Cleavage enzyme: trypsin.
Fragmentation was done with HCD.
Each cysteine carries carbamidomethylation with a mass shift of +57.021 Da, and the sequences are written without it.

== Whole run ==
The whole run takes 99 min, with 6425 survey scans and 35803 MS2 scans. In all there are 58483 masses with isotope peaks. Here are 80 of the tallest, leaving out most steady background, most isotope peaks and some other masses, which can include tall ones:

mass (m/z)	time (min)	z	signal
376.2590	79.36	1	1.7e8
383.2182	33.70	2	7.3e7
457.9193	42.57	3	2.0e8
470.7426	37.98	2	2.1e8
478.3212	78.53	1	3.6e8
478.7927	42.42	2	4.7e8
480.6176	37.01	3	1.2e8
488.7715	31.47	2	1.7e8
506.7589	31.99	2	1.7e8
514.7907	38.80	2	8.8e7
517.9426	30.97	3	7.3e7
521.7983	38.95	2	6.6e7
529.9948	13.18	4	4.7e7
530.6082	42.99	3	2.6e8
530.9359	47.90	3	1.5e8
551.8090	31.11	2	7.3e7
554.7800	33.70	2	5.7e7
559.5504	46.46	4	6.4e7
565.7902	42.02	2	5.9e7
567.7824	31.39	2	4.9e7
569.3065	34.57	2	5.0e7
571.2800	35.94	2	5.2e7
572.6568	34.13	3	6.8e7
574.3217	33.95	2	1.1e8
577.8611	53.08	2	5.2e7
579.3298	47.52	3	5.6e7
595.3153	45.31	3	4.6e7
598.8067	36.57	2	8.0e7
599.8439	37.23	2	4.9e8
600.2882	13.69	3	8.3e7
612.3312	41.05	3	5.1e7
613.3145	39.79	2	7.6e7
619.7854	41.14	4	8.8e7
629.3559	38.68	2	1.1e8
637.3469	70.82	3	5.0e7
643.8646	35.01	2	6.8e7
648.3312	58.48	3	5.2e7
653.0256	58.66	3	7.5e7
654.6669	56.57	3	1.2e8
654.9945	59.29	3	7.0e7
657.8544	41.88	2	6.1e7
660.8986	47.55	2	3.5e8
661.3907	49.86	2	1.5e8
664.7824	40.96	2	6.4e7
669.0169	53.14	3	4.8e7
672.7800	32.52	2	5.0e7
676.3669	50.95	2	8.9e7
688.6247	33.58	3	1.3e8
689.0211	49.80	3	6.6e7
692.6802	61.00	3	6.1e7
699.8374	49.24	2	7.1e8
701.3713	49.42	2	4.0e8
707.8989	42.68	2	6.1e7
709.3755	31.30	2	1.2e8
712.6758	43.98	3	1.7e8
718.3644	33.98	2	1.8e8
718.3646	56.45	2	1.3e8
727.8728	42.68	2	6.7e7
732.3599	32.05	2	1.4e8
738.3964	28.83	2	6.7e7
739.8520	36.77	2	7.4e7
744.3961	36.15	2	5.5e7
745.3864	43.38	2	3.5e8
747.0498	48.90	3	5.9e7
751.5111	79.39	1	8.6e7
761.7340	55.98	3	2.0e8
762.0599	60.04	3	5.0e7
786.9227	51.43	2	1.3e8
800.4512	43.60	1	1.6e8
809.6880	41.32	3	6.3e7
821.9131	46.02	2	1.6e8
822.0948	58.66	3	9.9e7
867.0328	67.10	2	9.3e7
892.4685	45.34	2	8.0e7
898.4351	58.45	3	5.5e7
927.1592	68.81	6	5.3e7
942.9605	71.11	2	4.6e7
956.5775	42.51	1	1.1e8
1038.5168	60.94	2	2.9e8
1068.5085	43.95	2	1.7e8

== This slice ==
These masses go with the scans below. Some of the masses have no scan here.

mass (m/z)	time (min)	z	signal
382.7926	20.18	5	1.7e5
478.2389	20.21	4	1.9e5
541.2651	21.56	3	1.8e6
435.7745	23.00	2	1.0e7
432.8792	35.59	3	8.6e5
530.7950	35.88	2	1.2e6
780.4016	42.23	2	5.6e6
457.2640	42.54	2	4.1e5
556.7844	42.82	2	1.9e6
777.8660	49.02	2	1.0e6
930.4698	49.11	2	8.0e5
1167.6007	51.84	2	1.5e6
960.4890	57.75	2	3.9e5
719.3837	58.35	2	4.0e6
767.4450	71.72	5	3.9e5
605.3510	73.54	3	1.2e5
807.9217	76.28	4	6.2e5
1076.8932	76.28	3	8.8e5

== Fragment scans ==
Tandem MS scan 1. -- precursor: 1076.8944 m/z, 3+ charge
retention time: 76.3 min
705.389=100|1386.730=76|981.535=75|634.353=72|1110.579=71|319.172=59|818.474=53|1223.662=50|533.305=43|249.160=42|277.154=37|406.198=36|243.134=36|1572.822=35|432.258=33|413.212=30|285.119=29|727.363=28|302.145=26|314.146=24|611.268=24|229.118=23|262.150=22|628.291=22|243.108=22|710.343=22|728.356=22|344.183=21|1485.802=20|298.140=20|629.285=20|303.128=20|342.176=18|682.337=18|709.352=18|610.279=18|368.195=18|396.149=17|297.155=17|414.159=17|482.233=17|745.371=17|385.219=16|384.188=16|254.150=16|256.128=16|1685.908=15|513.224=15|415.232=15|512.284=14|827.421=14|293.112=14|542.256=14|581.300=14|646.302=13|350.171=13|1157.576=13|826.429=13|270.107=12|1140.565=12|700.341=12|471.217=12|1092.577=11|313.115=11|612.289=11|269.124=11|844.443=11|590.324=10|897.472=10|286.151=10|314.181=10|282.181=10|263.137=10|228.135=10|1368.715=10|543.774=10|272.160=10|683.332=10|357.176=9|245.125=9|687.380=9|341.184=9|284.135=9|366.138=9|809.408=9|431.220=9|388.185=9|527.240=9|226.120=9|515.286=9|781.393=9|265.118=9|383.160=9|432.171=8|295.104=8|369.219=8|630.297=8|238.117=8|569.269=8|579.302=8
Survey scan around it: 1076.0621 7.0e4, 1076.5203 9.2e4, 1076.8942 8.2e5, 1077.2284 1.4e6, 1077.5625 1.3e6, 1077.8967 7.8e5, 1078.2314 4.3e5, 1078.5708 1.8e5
Best candidate: TLESNTVVAGGGAVESALSVYLEYLATTLGSR 99%
Peak annotations:
m/z 228.135: int(VAG)
m/z 229.118: int(VE)
m/z 243.108: int(AGGG)
m/z 243.134: int(LE)
m/z 245.125: y(2)-17
m/z 249.160: int(YL-28)
m/z 254.150: int(SAL-18)
m/z 262.150: y(2)
m/z 263.137: int(VY)
m/z 265.118: int(EY-28)
m/z 272.160: int(SAL)
m/z 277.154: int(YL)
m/z 285.119: int(SNT-18)
m/z 293.112: int(EY)
m/z 302.145: y(3)-17
m/z 303.128: int(SNT)
m/z 319.172: y(3)
m/z 344.183: b(3)
m/z 350.171: int(SVY)
m/z 357.176: int(GAVE)
m/z 388.185: int(YLE-18)
m/z 406.198: int(YLE)
m/z 415.232: y(4)-17
m/z 431.220: b(4)
m/z 432.171: int(ESNT)
m/z 432.258: y(4)
m/z 515.286: y(5)-18
m/z 527.240: b(5)-18
m/z 533.305: y(5)
m/z 628.291: b(6)-18
m/z 629.285: b(6)-17
m/z 634.353: y(6)
m/z 646.302: b(6)
m/z 687.380: y(7)-18
m/z 705.389: y(7)
m/z 727.363: b(7)-18
m/z 728.356: b(7)-17
m/z 745.371: b(7)
m/z 818.474: y(8)
m/z 826.429: b(8)-18
m/z 827.421: b(8)-17
m/z 844.443: b(8)
m/z 897.472: b(9)-18
m/z 981.535: y(9)
m/z 1092.577: y(10)-18
m/z 1110.579: y(10)
m/z 1140.565: b(13)-17
m/z 1157.576: b(13)
m/z 1223.662: y(11)
m/z 1368.715: y(12)-18
m/z 1386.730: y(12)
m/z 1485.802: y(13)
m/z 1572.822: y(14)
m/z 1685.908: y(15)

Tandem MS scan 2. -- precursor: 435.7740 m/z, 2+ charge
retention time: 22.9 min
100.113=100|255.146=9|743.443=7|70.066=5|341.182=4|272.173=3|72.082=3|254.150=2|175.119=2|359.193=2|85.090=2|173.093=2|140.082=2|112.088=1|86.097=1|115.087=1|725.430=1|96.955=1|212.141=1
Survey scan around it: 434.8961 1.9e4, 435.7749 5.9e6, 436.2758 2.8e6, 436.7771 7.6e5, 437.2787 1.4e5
Best candidate: VVSLSIPR 40%
Peak annotations:
m/z 70.066: Imm-P
m/z 72.082: Imm-V
m/z 86.097: Imm-L/I
m/z 112.088: Imm-R-17
m/z 175.119: y(1)
m/z 255.146: y(2)-17
m/z 272.173: y(2)

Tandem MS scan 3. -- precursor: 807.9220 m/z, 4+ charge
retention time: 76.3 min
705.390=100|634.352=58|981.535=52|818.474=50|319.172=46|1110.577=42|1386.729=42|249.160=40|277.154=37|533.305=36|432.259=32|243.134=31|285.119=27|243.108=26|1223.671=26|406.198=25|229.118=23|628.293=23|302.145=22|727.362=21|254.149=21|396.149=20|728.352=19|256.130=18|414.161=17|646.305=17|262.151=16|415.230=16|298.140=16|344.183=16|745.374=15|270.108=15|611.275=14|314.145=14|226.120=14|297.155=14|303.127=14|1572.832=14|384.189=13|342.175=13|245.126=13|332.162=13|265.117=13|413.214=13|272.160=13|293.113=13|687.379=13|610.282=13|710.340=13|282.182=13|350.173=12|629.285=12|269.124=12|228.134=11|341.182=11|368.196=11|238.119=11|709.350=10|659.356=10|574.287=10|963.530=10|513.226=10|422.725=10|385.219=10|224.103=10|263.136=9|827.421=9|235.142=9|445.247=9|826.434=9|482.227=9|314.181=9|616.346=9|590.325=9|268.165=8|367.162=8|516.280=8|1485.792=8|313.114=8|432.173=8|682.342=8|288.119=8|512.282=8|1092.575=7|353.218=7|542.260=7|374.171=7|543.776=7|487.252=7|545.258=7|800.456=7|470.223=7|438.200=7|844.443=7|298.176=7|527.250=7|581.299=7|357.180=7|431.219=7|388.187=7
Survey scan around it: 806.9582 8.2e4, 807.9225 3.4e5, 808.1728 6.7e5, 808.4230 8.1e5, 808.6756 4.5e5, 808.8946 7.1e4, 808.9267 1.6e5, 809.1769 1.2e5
Same neutral mass as scan 1, at another charge and at about the same time. Shared peaks include scan 1's y(7), y(8), y(9), y(10), y(11), y(12), y(13) and y(14).
Best candidate: TLESNTVVAGGGAVESALSVYLEYLATTLGSR 99%
Peak annotations:
m/z 228.134: int(VAG)
m/z 229.118: int(VE)
m/z 243.108: int(AGGG)
m/z 243.134: int(LE)
m/z 245.126: y(2)-17
m/z 249.160: int(YL-28)
m/z 254.149: int(SAL-18)
m/z 262.151: y(2)
m/z 265.117: int(EY-28)
m/z 270.108: int(ESA-18)
m/z 272.160: int(SAL)
m/z 277.154: int(YL)
m/z 288.119: int(ESA)
m/z 293.113: int(EY)
m/z 302.145: y(3)-17
m/z 319.172: y(3)
m/z 332.162: int(SVY-18)
m/z 344.183: b(3)
m/z 350.173: int(SVY)
m/z 357.180: int(GAVE)
m/z 388.187: int(YLE-18)
m/z 406.198: int(YLE)
m/z 415.230: y(4)-17
m/z 431.219: b(4)
m/z 432.173: int(ESNT)
m/z 432.259: y(4)
m/z 516.280: y(5)-17
m/z 527.250: b(5)-18
m/z 533.305: y(5)
m/z 545.258: b(5)
m/z 616.346: y(6)-18
m/z 628.293: b(6)-18
m/z 629.285: b(6)-17
m/z 634.352: y(6)
m/z 646.305: b(6)
m/z 687.379: y(7)-18
m/z 705.390: y(7)
m/z 727.362: b(7)-18
m/z 728.352: b(7)-17
m/z 745.374: b(7)
m/z 800.456: y(8)-18
m/z 818.474: y(8)
m/z 826.434: b(8)-18
m/z 827.421: b(8)-17
m/z 844.443: b(8)
m/z 963.530: y(9)-18
m/z 981.535: y(9)
m/z 1092.575: y(10)-18
m/z 1110.577: y(10)
m/z 1223.671: y(11)
m/z 1386.729: y(12)
m/z 1485.792: y(13)
m/z 1572.832: y(14)

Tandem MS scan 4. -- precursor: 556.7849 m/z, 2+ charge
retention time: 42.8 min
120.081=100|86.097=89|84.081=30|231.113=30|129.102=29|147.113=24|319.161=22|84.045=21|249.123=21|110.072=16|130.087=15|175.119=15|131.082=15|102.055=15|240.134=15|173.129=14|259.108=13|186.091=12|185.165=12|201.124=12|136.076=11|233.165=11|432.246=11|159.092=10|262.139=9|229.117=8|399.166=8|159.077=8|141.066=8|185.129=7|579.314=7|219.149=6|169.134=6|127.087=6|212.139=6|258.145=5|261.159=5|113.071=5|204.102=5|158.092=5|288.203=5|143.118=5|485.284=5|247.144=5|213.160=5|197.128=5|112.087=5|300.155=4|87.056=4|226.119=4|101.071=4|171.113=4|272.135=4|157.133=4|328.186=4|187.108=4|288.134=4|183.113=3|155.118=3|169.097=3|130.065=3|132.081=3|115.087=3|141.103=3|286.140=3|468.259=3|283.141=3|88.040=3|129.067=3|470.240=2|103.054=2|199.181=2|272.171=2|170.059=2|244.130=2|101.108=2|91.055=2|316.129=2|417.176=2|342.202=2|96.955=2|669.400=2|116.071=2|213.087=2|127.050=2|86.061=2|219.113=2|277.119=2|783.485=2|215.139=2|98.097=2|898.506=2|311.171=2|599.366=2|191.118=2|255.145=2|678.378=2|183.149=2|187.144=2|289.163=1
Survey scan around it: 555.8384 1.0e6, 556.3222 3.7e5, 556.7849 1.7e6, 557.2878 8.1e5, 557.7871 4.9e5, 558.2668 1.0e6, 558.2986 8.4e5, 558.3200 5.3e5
Best candidate: EFGTVFLGDK 99%
Peak annotations:
m/z 84.045: Imm-E-18
m/z 84.081: Imm-K-17
m/z 86.097: Imm-L/I
m/z 88.040: Imm-D
m/z 101.108: Imm-K
m/z 102.055: a(1)
m/z 120.081: Imm-F
m/z 129.102: y(1)-18
m/z 130.087: y(1)-17
m/z 131.082: int(GT-28)
m/z 141.066: int(GT-18)
m/z 143.118: int(LG-28)
m/z 147.113: y(1)
m/z 159.077: int(GT)
m/z 171.113: int(LG)
m/z 173.129: int(TV-28)
m/z 183.113: int(TV-18)
m/z 201.124: int(TV)
m/z 219.149: int(VF-28)
m/z 233.165: int(FL-28)
m/z 240.134: int(GTV-18)
m/z 244.130: y(2)-18
m/z 247.144: int(VF)
m/z 249.123: a(2)
m/z 258.145: int(GTV)
m/z 259.108: b(2)-18
m/z 261.159: int(FL)
m/z 262.139: y(2)
m/z 277.119: b(2)
m/z 286.140: int(LGD)
m/z 316.129: b(3)-18
m/z 319.161: y(3)
m/z 417.176: b(4)-18
m/z 432.246: y(4)
m/z 579.314: y(5)
m/z 678.378: y(6)

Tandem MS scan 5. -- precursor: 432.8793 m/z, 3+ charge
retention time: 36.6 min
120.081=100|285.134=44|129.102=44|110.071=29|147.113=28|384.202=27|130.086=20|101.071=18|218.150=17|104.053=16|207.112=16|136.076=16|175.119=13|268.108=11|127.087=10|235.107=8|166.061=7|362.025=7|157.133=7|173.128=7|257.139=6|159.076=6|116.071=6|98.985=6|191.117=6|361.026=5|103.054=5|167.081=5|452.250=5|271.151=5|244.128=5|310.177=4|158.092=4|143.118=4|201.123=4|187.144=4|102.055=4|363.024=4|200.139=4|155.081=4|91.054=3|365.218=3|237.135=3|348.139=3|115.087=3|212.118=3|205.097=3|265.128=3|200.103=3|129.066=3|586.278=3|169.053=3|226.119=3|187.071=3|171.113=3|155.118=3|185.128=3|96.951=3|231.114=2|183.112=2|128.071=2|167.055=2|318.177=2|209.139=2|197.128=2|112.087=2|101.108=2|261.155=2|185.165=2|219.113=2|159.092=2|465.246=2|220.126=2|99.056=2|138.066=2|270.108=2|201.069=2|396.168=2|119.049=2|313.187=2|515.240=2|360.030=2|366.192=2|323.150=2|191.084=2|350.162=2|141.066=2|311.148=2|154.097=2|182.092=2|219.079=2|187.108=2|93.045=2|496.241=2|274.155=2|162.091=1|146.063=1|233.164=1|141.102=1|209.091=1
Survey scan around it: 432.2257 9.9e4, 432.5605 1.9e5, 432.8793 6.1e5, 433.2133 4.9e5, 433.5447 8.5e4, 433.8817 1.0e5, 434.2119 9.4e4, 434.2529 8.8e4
Best candidate: FHVMAQMSFAK 99%
Peak annotations:
m/z 101.071: Imm-Q
m/z 101.108: Imm-K
m/z 104.053: Imm-M
m/z 110.071: Imm-H
m/z 120.081: Imm-F
m/z 129.102: y(1)-18
m/z 130.086: y(1)-17
m/z 147.113: y(1)
m/z 183.112: y(3)^2
m/z 191.084: int(MS-28)
m/z 191.117: int(FA-28)
m/z 200.103: int(AQ)
m/z 200.139: y(2)-18
m/z 201.069: int(MS-18)
m/z 201.123: y(2)-17
m/z 207.112: int(SF-28)
m/z 209.139: int(HV-28)
m/z 218.150: y(2)
m/z 219.079: int(MS)
m/z 219.113: int(FA)
m/z 231.114: int(VM)
m/z 235.107: int(SF)
m/z 237.135: int(HV)
m/z 257.139: a(2)
m/z 285.134: b(2)
m/z 365.218: y(3)
m/z 366.192: b(3)-18
m/z 384.202: b(3)
m/z 452.250: y(4)
m/z 515.240: b(4)
m/z 586.278: b(5)

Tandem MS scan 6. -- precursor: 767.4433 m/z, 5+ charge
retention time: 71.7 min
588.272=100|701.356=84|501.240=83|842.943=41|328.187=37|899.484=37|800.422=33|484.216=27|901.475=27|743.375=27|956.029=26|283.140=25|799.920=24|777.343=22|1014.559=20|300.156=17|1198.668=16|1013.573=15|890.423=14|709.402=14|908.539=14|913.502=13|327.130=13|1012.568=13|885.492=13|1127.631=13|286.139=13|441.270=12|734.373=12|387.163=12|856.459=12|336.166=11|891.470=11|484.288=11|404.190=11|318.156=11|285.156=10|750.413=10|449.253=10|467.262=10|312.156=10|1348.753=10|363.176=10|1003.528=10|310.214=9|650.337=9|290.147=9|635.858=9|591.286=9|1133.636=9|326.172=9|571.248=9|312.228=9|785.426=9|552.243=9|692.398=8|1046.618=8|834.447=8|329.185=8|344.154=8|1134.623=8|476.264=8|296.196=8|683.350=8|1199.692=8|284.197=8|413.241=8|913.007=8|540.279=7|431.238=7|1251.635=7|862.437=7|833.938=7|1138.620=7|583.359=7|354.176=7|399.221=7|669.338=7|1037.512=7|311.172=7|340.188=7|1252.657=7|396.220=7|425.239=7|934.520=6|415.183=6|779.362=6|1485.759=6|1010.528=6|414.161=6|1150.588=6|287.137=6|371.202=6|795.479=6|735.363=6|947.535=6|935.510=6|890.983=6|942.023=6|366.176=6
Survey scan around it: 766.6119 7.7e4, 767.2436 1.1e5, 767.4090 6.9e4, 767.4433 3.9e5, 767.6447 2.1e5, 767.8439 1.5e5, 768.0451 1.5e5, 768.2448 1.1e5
Best candidate: AKPHTIFLPQHIDADLILVVLNGKAILTVLSPNDR selected as M+1 90%; AKPHTIFLPQHIDADLILVVLN(+0.98)GKAILTVLSPNDR 5%
The 1 Da shift has two readings: isotope or deamidation.
Peak annotations (first sequence):
m/z 285.156: int(LNG)
m/z 290.147: y(2)
m/z 300.156: int(IDA)
m/z 312.228: int(LVV)
m/z 318.156: int(PHT-18)
m/z 327.130: int(PND)
m/z 336.166: int(PHT)
m/z 363.176: int(PQH)
m/z 366.176: int(HID)
m/z 371.202: int(NGKA)
m/z 387.163: y(3)-17
m/z 404.190: y(3)
m/z 413.241: int(ADLI)
m/z 414.161: int(SPND)
m/z 415.183: int(IDAD)
m/z 449.253: int(PHTI)
m/z 476.264: int(LPQH)
m/z 484.216: y(4)-17
m/z 501.240: y(4)
m/z 571.248: y(5)-17
m/z 588.272: y(5)
m/z 591.286: int(PQHID)
m/z 635.858: b(11)^2
m/z 683.350: y(6)-18
m/z 692.398: b(12)^2
m/z 701.356: y(6)
m/z 709.402: int(PHTIFL)
m/z 785.426: b(14)^2
m/z 800.422: y(7)
m/z 833.938: b(15)-18^2
m/z 834.447: b(15)-17^2
m/z 842.943: b(15)^2
m/z 890.983: b(16)-17^2
m/z 899.484: b(16)^2
m/z 901.475: y(8)
m/z 908.539: b(8)
m/z 956.029: b(17)^2
m/z 1012.568: b(18)^2
m/z 1014.559: y(9)
m/z 1127.631: y(10)
m/z 1133.636: b(10)
m/z 1198.668: y(11)

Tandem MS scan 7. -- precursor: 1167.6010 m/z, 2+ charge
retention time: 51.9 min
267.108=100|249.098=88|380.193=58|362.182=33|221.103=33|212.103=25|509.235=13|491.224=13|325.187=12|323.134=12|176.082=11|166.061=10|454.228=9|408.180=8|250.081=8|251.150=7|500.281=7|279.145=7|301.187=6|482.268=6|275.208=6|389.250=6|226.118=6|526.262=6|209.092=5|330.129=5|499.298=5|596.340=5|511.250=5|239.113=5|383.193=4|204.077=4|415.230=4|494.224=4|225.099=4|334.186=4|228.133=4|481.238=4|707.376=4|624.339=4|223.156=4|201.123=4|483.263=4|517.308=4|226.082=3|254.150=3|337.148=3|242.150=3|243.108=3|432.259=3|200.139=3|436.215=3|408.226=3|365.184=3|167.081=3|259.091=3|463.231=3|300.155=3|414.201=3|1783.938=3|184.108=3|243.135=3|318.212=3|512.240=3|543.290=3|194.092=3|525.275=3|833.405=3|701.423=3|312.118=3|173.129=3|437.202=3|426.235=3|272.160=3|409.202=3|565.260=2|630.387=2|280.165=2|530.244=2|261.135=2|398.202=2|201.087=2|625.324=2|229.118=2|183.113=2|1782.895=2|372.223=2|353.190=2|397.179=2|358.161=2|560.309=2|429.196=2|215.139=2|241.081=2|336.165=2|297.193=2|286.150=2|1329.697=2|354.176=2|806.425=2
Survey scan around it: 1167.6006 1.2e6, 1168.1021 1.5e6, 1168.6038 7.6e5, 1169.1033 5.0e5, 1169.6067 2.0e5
Best candidate: EHLEHNLEGLTVEEAIQNKK selected as M+3 75%; EHLEHN(+0.98)LEGLTVEEAIQNKK selected as M+2 15%
The 1 Da shift has two readings: isotope or deamidation.
Peak annotations (first sequence):
m/z 173.129: int(TV-28)
m/z 183.113: int(TV-18)
m/z 200.139: int(NL-28)
m/z 201.087: int(EA)
m/z 201.123: int(TV)
m/z 215.139: int(LT)
m/z 223.156: int(HL-28)
m/z 228.133: int(NL)
m/z 229.118: int(VE)
m/z 239.113: a(2)
m/z 241.081: int(EE-18)
m/z 242.150: int(IQ)
m/z 243.108: int(QN)
m/z 243.135: int(LE)
m/z 249.098: b(2)-18
m/z 251.150: int(HL)
m/z 254.150: int(GLT-18)
m/z 259.091: int(EE)
m/z 267.108: b(2)
m/z 272.160: int(GLT)
m/z 275.208: y(2)
m/z 300.155: int(LEG)
m/z 312.118: int(EEA-18)
m/z 330.129: int(EEA)
m/z 358.161: int(VEE)
m/z 362.182: b(3)-18
m/z 372.223: y(3)-17
m/z 380.193: b(3)
m/z 389.250: y(3)
m/z 414.201: int(NLEG)
m/z 429.196: int(VEEA)
m/z 481.238: a(4)
m/z 491.224: b(4)-18
m/z 499.298: y(4)-18
m/z 500.281: y(4)-17
m/z 509.235: b(4)
m/z 517.308: y(4)
m/z 630.387: y(5)
m/z 701.423: y(6)

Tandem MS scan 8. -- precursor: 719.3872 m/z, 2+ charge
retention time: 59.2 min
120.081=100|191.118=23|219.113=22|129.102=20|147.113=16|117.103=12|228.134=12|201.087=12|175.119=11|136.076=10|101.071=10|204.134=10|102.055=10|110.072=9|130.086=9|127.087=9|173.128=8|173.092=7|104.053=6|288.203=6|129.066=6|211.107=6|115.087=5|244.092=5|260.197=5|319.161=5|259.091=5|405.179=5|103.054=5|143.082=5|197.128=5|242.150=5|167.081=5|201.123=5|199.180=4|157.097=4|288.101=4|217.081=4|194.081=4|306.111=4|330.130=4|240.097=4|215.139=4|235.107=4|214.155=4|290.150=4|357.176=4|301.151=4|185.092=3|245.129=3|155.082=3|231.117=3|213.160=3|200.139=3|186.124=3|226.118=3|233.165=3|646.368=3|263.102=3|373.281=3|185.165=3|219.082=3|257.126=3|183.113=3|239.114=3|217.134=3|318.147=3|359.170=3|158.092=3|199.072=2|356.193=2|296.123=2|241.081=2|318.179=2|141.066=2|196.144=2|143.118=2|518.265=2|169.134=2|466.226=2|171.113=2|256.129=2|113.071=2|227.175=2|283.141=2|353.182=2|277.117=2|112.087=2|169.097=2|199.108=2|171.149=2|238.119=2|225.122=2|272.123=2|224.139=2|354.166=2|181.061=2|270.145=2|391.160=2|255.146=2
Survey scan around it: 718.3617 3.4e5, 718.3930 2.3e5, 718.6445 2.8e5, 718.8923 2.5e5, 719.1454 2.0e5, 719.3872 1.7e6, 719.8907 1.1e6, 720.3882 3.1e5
Best candidate: FAAEEISSMVLIK 90%
Peak annotations:
m/z 102.055: Imm-E
m/z 104.053: Imm-M
m/z 120.081: Imm-F
m/z 129.102: y(1)-18
m/z 130.086: y(1)-17
m/z 147.113: y(1)
m/z 191.118: a(2)
m/z 219.113: b(2)
m/z 260.197: y(2)
m/z 272.123: int(AAE)
m/z 288.101: int(SSM-18)
m/z 290.150: b(3)
m/z 306.111: int(SSM)
m/z 318.147: int(SMV)
m/z 330.130: int(AEE)
m/z 373.281: y(3)
m/z 405.179: int(SSMV)

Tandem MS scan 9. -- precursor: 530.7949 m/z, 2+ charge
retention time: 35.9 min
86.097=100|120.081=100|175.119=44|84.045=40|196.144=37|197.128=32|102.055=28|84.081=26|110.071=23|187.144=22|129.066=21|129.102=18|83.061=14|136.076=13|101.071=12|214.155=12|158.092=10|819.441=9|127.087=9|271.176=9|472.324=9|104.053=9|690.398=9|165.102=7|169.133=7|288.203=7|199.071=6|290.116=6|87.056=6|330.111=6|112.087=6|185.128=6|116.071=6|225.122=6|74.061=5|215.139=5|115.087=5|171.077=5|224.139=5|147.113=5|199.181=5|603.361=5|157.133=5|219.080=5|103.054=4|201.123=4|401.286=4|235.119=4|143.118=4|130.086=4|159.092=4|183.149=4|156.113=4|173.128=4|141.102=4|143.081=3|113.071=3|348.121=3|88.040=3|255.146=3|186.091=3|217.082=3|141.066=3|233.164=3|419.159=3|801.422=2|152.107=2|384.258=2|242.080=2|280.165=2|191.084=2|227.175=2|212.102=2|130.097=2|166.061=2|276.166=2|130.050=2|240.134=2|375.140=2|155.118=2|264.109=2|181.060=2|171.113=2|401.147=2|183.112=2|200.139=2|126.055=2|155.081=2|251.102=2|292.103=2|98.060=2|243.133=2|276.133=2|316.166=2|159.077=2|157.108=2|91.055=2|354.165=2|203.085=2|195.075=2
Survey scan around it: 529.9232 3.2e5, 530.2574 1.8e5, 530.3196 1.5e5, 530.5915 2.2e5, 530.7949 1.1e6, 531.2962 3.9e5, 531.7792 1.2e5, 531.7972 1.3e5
Best candidate: QIESMALLR 99%
Peak annotations:
m/z 84.045: Imm-E-18
m/z 86.097: Imm-L/I
m/z 101.071: a(1)
m/z 102.055: Imm-E
m/z 104.053: Imm-M
m/z 112.087: Imm-R-17
m/z 157.108: y(1)-18
m/z 158.092: y(1)-17
m/z 175.119: y(1)
m/z 214.155: a(2)
m/z 224.139: b(2)-18
m/z 225.122: b(2)-17
m/z 271.176: y(2)-17
m/z 288.203: y(2)
m/z 290.116: int(SMA)
m/z 316.166: int(MAL)
m/z 330.111: int(ESM-18)
m/z 348.121: int(ESM)
m/z 354.165: b(3)-17
m/z 384.258: y(3)-17
m/z 401.286: y(3)
m/z 419.159: int(ESMA)
m/z 472.324: y(4)
m/z 603.361: y(5)
m/z 690.398: y(6)
m/z 801.422: y(7)-18
m/z 819.441: y(7)

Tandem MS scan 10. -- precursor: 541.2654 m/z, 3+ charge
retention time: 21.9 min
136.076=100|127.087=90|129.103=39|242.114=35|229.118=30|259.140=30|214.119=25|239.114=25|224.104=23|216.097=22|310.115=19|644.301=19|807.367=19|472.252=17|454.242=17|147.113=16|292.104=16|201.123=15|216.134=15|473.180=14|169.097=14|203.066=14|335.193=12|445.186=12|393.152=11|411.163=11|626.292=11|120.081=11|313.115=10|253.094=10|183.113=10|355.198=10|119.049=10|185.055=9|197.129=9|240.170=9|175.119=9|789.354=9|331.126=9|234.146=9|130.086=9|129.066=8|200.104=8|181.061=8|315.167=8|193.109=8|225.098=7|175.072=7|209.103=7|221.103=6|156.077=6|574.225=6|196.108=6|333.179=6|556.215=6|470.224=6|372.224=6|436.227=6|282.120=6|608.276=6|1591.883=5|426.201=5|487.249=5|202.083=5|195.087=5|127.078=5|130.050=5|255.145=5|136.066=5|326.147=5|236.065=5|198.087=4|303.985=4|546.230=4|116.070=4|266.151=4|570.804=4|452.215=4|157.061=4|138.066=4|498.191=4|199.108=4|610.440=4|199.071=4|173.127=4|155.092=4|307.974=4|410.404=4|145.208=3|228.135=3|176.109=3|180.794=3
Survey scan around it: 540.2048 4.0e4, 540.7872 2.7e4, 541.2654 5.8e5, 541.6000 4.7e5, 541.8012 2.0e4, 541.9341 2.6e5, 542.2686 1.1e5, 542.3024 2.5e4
Best candidate: SK(+43.01)LDSQIYGDHTSK 60%; (+43.01)-SKLDSQIYGDHTSK 25%
Localization is not certain.
Peak annotations (first sequence):
m/z 129.103: y(1)-18
m/z 130.086: y(1)-17
m/z 136.076: Imm-Y
m/z 147.113: y(1)
m/z 216.134: y(2)-18
m/z 234.146: y(2)
m/z 242.114: b(2)-17
m/z 259.140: b(2)
m/z 310.115: int(GDH)
m/z 313.115: int(DSQ-18)
m/z 326.147: int(HTS)
m/z 331.126: int(DSQ)
m/z 335.193: y(3)
m/z 355.198: b(3)-17
m/z 372.224: b(3)
m/z 411.163: int(GDHT)
m/z 452.215: y(8)-17^2
m/z 454.242: y(4)-18
m/z 470.224: b(4)-17
m/z 472.252: y(4)
m/z 473.180: int(YGDH)
m/z 487.249: b(4)
m/z 626.292: y(6)-18
m/z 644.301: y(6)
m/z 789.354: y(7)-18
m/z 807.367: y(7)

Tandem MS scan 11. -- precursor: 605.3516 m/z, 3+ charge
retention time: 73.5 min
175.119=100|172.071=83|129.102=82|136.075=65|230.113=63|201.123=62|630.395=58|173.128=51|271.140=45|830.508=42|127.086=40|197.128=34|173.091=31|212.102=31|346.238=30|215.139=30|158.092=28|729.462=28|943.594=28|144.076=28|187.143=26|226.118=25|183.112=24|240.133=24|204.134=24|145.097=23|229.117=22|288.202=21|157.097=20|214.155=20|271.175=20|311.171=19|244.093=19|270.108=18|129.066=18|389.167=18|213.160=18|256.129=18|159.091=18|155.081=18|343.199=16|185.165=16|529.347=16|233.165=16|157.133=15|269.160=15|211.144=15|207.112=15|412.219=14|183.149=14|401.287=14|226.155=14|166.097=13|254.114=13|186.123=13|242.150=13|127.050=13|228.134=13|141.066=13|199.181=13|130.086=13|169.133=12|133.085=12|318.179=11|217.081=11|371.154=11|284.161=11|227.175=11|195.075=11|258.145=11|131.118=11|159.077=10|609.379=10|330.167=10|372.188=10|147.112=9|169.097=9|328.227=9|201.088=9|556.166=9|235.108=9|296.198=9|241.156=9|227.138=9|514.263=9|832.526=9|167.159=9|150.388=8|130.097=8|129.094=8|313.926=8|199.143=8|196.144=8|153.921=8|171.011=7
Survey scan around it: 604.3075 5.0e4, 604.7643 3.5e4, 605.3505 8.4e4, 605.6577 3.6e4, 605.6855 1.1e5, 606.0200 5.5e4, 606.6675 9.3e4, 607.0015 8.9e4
Best candidate: NGVTATDLVLTVTQILR 99%
Peak annotations:
m/z 144.076: a(2)
m/z 158.092: y(1)-17
m/z 172.071: b(2)
m/z 175.119: y(1)
m/z 240.133: int(GVT-18)
m/z 254.114: b(3)-17
m/z 258.145: int(GVT)
m/z 271.140: b(3)
m/z 271.175: y(2)-17
m/z 288.202: y(2)
m/z 330.167: int(TDL)
m/z 343.199: int(TQI)
m/z 372.188: b(4)
m/z 389.167: int(TATD)
m/z 401.287: y(3)
m/z 529.347: y(4)
m/z 630.395: y(5)
m/z 729.462: y(6)
m/z 830.508: y(7)
m/z 943.594: y(8)

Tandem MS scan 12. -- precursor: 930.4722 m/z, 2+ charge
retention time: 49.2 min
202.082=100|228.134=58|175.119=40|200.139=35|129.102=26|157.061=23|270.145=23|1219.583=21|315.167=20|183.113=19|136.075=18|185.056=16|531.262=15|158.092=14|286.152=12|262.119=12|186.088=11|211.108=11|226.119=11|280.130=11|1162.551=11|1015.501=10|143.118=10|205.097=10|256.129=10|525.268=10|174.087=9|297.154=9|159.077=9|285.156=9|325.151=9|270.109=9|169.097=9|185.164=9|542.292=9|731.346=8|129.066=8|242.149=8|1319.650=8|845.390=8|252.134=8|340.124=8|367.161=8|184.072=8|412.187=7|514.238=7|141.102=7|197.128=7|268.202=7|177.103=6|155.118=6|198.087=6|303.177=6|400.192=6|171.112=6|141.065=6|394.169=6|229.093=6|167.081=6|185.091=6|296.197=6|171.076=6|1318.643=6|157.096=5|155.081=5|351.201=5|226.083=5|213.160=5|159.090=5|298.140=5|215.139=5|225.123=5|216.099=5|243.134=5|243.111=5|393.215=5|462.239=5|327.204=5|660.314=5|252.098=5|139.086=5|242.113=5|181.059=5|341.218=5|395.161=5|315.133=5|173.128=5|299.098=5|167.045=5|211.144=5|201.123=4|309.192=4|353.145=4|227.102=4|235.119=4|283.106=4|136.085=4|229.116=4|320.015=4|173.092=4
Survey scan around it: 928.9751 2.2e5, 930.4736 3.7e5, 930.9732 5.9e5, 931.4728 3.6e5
Best candidate: SNLNLVGFGINAENNQR 99%
Peak annotations:
m/z 158.092: y(1)-17
m/z 174.087: a(2)
m/z 175.119: y(1)
m/z 184.072: b(2)-18
m/z 185.056: b(2)-17
m/z 202.082: b(2)
m/z 262.119: int(GFG)
m/z 285.156: int(GIN)
m/z 286.152: y(2)-17
m/z 297.154: b(3)-18
m/z 298.140: b(3)-17
m/z 303.177: y(2)
m/z 315.167: b(3)
m/z 327.204: int(NLV)
m/z 341.218: int(LNL)
m/z 400.192: y(3)-17
m/z 412.187: b(4)-17
m/z 514.238: y(4)-17
m/z 525.268: b(5)-17
m/z 531.262: y(4)
m/z 542.292: b(5)
m/z 660.314: y(5)
m/z 731.346: y(6)
m/z 845.390: y(7)
m/z 1015.501: y(9)
m/z 1162.551: y(10)
m/z 1219.583: y(11)
m/z 1318.643: y(12)
m/z 1319.650: y(12) iso1

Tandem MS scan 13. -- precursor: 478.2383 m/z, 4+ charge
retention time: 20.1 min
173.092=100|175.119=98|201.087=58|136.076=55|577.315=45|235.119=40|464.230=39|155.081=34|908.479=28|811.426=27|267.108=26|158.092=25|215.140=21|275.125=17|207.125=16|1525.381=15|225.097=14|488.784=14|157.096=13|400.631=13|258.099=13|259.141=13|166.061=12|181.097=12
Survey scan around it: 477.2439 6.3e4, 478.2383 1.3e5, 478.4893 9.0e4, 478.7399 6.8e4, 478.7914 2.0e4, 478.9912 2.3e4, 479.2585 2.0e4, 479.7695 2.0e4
Best candidate: AELPTEHHSPPHLSAMR 90%
Peak annotations:
m/z 158.092: y(1)-17
m/z 173.092: a(2)
m/z 175.119: y(1)
m/z 201.087: b(2)
m/z 207.125: int(PH-28)
m/z 225.097: int(HS)
m/z 235.119: int(PH)
m/z 267.108: int(EH)
m/z 275.125: int(HH)
m/z 464.230: y(4)
m/z 577.315: y(5)
m/z 811.426: y(7)
m/z 908.479: y(8)

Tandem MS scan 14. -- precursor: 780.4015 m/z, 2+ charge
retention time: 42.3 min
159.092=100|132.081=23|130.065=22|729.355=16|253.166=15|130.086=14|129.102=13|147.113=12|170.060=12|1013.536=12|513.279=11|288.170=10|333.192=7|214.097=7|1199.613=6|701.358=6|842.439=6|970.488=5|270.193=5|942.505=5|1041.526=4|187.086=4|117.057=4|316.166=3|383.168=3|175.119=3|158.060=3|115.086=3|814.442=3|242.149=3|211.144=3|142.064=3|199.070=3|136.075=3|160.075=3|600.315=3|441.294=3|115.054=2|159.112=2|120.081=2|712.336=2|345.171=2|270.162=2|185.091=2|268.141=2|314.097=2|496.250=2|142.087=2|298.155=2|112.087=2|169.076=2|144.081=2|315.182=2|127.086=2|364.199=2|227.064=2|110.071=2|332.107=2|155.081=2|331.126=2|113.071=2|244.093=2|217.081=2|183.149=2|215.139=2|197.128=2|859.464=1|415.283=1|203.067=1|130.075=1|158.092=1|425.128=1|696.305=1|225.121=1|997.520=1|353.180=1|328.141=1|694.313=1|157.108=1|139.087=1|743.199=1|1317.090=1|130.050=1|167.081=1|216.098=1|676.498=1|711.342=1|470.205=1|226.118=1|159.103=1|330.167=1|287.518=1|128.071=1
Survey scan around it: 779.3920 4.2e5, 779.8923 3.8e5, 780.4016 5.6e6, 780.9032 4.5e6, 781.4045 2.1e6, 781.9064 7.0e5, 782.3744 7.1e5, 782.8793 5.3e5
Best candidate: LRQDSELQAWWK 99%
Peak annotations:
m/z 112.087: Imm-R-17
m/z 129.102: y(1)-18
m/z 130.086: y(1)-17
m/z 147.113: y(1)
m/z 159.092: Imm-W
m/z 199.070: int(SE-18)
m/z 203.067: int(DS)
m/z 216.098: int(QD-28)
m/z 217.081: int(SE)
m/z 242.149: int(LQ)
m/z 244.093: int(QD)
m/z 253.166: b(2)-17
m/z 270.193: b(2)
m/z 314.097: int(DSE-18)
m/z 315.182: y(2)-18
m/z 316.166: y(2)-17
m/z 330.167: int(SEL)
m/z 331.126: int(QDS)
m/z 332.107: int(DSE)
m/z 333.192: y(2)
m/z 496.250: b(4)-17
m/z 513.279: b(4)
m/z 600.315: b(5)
m/z 701.358: a(6)
m/z 711.342: b(6)-18
m/z 712.336: b(6)-17
m/z 729.355: b(6)
m/z 814.442: a(7)
m/z 842.439: b(7)
m/z 942.505: a(8)
m/z 970.488: b(8)
m/z 1013.536: a(9)
m/z 1041.526: b(9)

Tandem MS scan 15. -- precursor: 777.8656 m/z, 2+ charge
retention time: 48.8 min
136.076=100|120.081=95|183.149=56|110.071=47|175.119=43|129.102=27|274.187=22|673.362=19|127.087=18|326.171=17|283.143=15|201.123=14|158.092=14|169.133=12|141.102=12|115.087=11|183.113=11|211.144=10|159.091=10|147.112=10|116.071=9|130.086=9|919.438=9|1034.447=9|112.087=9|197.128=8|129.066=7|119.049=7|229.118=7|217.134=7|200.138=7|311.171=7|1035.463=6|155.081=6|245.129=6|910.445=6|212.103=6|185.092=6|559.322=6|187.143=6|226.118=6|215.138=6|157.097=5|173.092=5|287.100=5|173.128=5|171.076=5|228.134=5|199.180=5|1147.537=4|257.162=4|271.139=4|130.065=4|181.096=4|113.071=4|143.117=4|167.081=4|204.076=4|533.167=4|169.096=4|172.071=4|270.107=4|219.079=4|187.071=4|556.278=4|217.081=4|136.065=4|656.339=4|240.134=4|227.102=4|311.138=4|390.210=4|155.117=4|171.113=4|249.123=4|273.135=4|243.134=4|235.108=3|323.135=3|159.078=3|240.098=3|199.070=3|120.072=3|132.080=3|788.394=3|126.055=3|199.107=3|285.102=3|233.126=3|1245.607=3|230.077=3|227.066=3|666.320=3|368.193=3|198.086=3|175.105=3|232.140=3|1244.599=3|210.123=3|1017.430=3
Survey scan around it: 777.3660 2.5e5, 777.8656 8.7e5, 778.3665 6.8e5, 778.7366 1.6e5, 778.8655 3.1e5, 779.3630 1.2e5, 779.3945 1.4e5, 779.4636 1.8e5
Best candidate: FYPIDMDNGVEVR 99%
Peak annotations:
m/z 112.087: Imm-R-17
m/z 120.081: Imm-F
m/z 136.076: Imm-Y
m/z 158.092: y(1)-17
m/z 175.119: y(1)
m/z 257.162: y(2)-17
m/z 271.139: int(NGV)
m/z 274.187: y(2)
m/z 283.143: a(2)
m/z 287.100: int(DNG)
m/z 311.138: b(2)
m/z 326.171: int(PID)
m/z 559.322: y(5)
m/z 656.339: y(6)-17
m/z 673.362: y(6)
m/z 788.394: y(7)
m/z 919.438: y(8)
m/z 1017.430: y(9)-17
m/z 1034.447: y(9)
m/z 1147.537: y(10)
m/z 1244.599: y(11)
m/z 1245.607: y(11) iso1

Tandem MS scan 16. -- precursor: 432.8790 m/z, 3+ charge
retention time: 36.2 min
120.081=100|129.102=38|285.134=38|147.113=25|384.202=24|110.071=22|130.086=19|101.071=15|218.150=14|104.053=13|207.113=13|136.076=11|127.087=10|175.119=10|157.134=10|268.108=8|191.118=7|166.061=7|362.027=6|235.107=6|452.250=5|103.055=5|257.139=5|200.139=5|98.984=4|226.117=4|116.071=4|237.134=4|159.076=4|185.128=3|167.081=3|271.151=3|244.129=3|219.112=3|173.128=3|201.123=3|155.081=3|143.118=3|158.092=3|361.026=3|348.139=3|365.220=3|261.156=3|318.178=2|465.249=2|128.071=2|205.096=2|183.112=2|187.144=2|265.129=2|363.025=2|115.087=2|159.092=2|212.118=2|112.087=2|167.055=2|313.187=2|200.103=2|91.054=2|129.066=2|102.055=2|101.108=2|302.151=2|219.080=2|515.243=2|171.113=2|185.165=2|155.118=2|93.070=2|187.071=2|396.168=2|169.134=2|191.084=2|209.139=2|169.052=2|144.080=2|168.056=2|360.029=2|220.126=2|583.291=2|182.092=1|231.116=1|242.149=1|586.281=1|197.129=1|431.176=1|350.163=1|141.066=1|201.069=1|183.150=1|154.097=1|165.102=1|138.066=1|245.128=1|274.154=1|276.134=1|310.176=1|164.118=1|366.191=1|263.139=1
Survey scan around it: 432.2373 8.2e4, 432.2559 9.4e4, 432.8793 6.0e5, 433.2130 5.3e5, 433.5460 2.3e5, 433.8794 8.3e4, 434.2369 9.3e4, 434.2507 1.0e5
The same precursor as scan 5 and at about the same time. The peaks in common include scan 5's b(3), b(4), b(5), y(1), y(2), y(3), y(3)^2 and y(4).
Best candidate: FHVMAQMSFAK 99%
Peak annotations:
m/z 101.071: Imm-Q
m/z 101.108: Imm-K
m/z 104.053: Imm-M
m/z 110.071: Imm-H
m/z 120.081: Imm-F
m/z 129.102: y(1)-18
m/z 130.086: y(1)-17
m/z 147.113: y(1)
m/z 183.112: y(3)^2
m/z 191.084: int(MS-28)
m/z 191.118: int(FA-28)
m/z 200.103: int(AQ)
m/z 200.139: y(2)-18
m/z 201.069: int(MS-18)
m/z 201.123: y(2)-17
m/z 207.113: int(SF-28)
m/z 209.139: int(HV-28)
m/z 218.150: y(2)
m/z 219.080: int(MS)
m/z 219.112: int(FA)
m/z 231.116: int(VM)
m/z 235.107: int(SF)
m/z 237.134: int(HV)
m/z 257.139: a(2)
m/z 285.134: b(2)
m/z 302.151: int(VMA)
m/z 365.220: y(3)
m/z 366.191: b(3)-18
m/z 384.202: b(3)
m/z 452.250: y(4)
m/z 515.243: b(4)
m/z 583.291: y(5)
m/z 586.281: b(5)

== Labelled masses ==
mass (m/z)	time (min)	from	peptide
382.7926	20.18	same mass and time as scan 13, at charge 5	AELPTEHHSPPHLSAMR
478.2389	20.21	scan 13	AELPTEHHSPPHLSAMR
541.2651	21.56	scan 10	SK(+43.01)LDSQIYGDHTSK (site uncertain)
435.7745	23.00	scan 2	VVSLSIPR (only a guess)
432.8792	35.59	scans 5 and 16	FHVMAQMSFAK
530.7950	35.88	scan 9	QIESMALLR
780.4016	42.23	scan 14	LRQDSELQAWWK
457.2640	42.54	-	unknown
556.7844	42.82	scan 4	EFGTVFLGDK
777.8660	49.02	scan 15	FYPIDMDNGVEVR
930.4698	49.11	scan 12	SNLNLVGFGINAENNQR
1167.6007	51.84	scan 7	EHLEHNLEGLTVEEAIQNKK selected as M+3 (uncertain)
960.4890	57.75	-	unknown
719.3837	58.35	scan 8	FAAEEISSMVLIK
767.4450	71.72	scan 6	AKPHTIFLPQHIDADLILVVLNGKAILTVLSPNDR selected as M+1
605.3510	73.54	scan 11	NGVTATDLVLTVTQILR
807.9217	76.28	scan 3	TLESNTVVAGGGAVESALSVYLEYLATTLGSR
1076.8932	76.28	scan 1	TLESNTVVAGGGAVESALSVYLEYLATTLGSR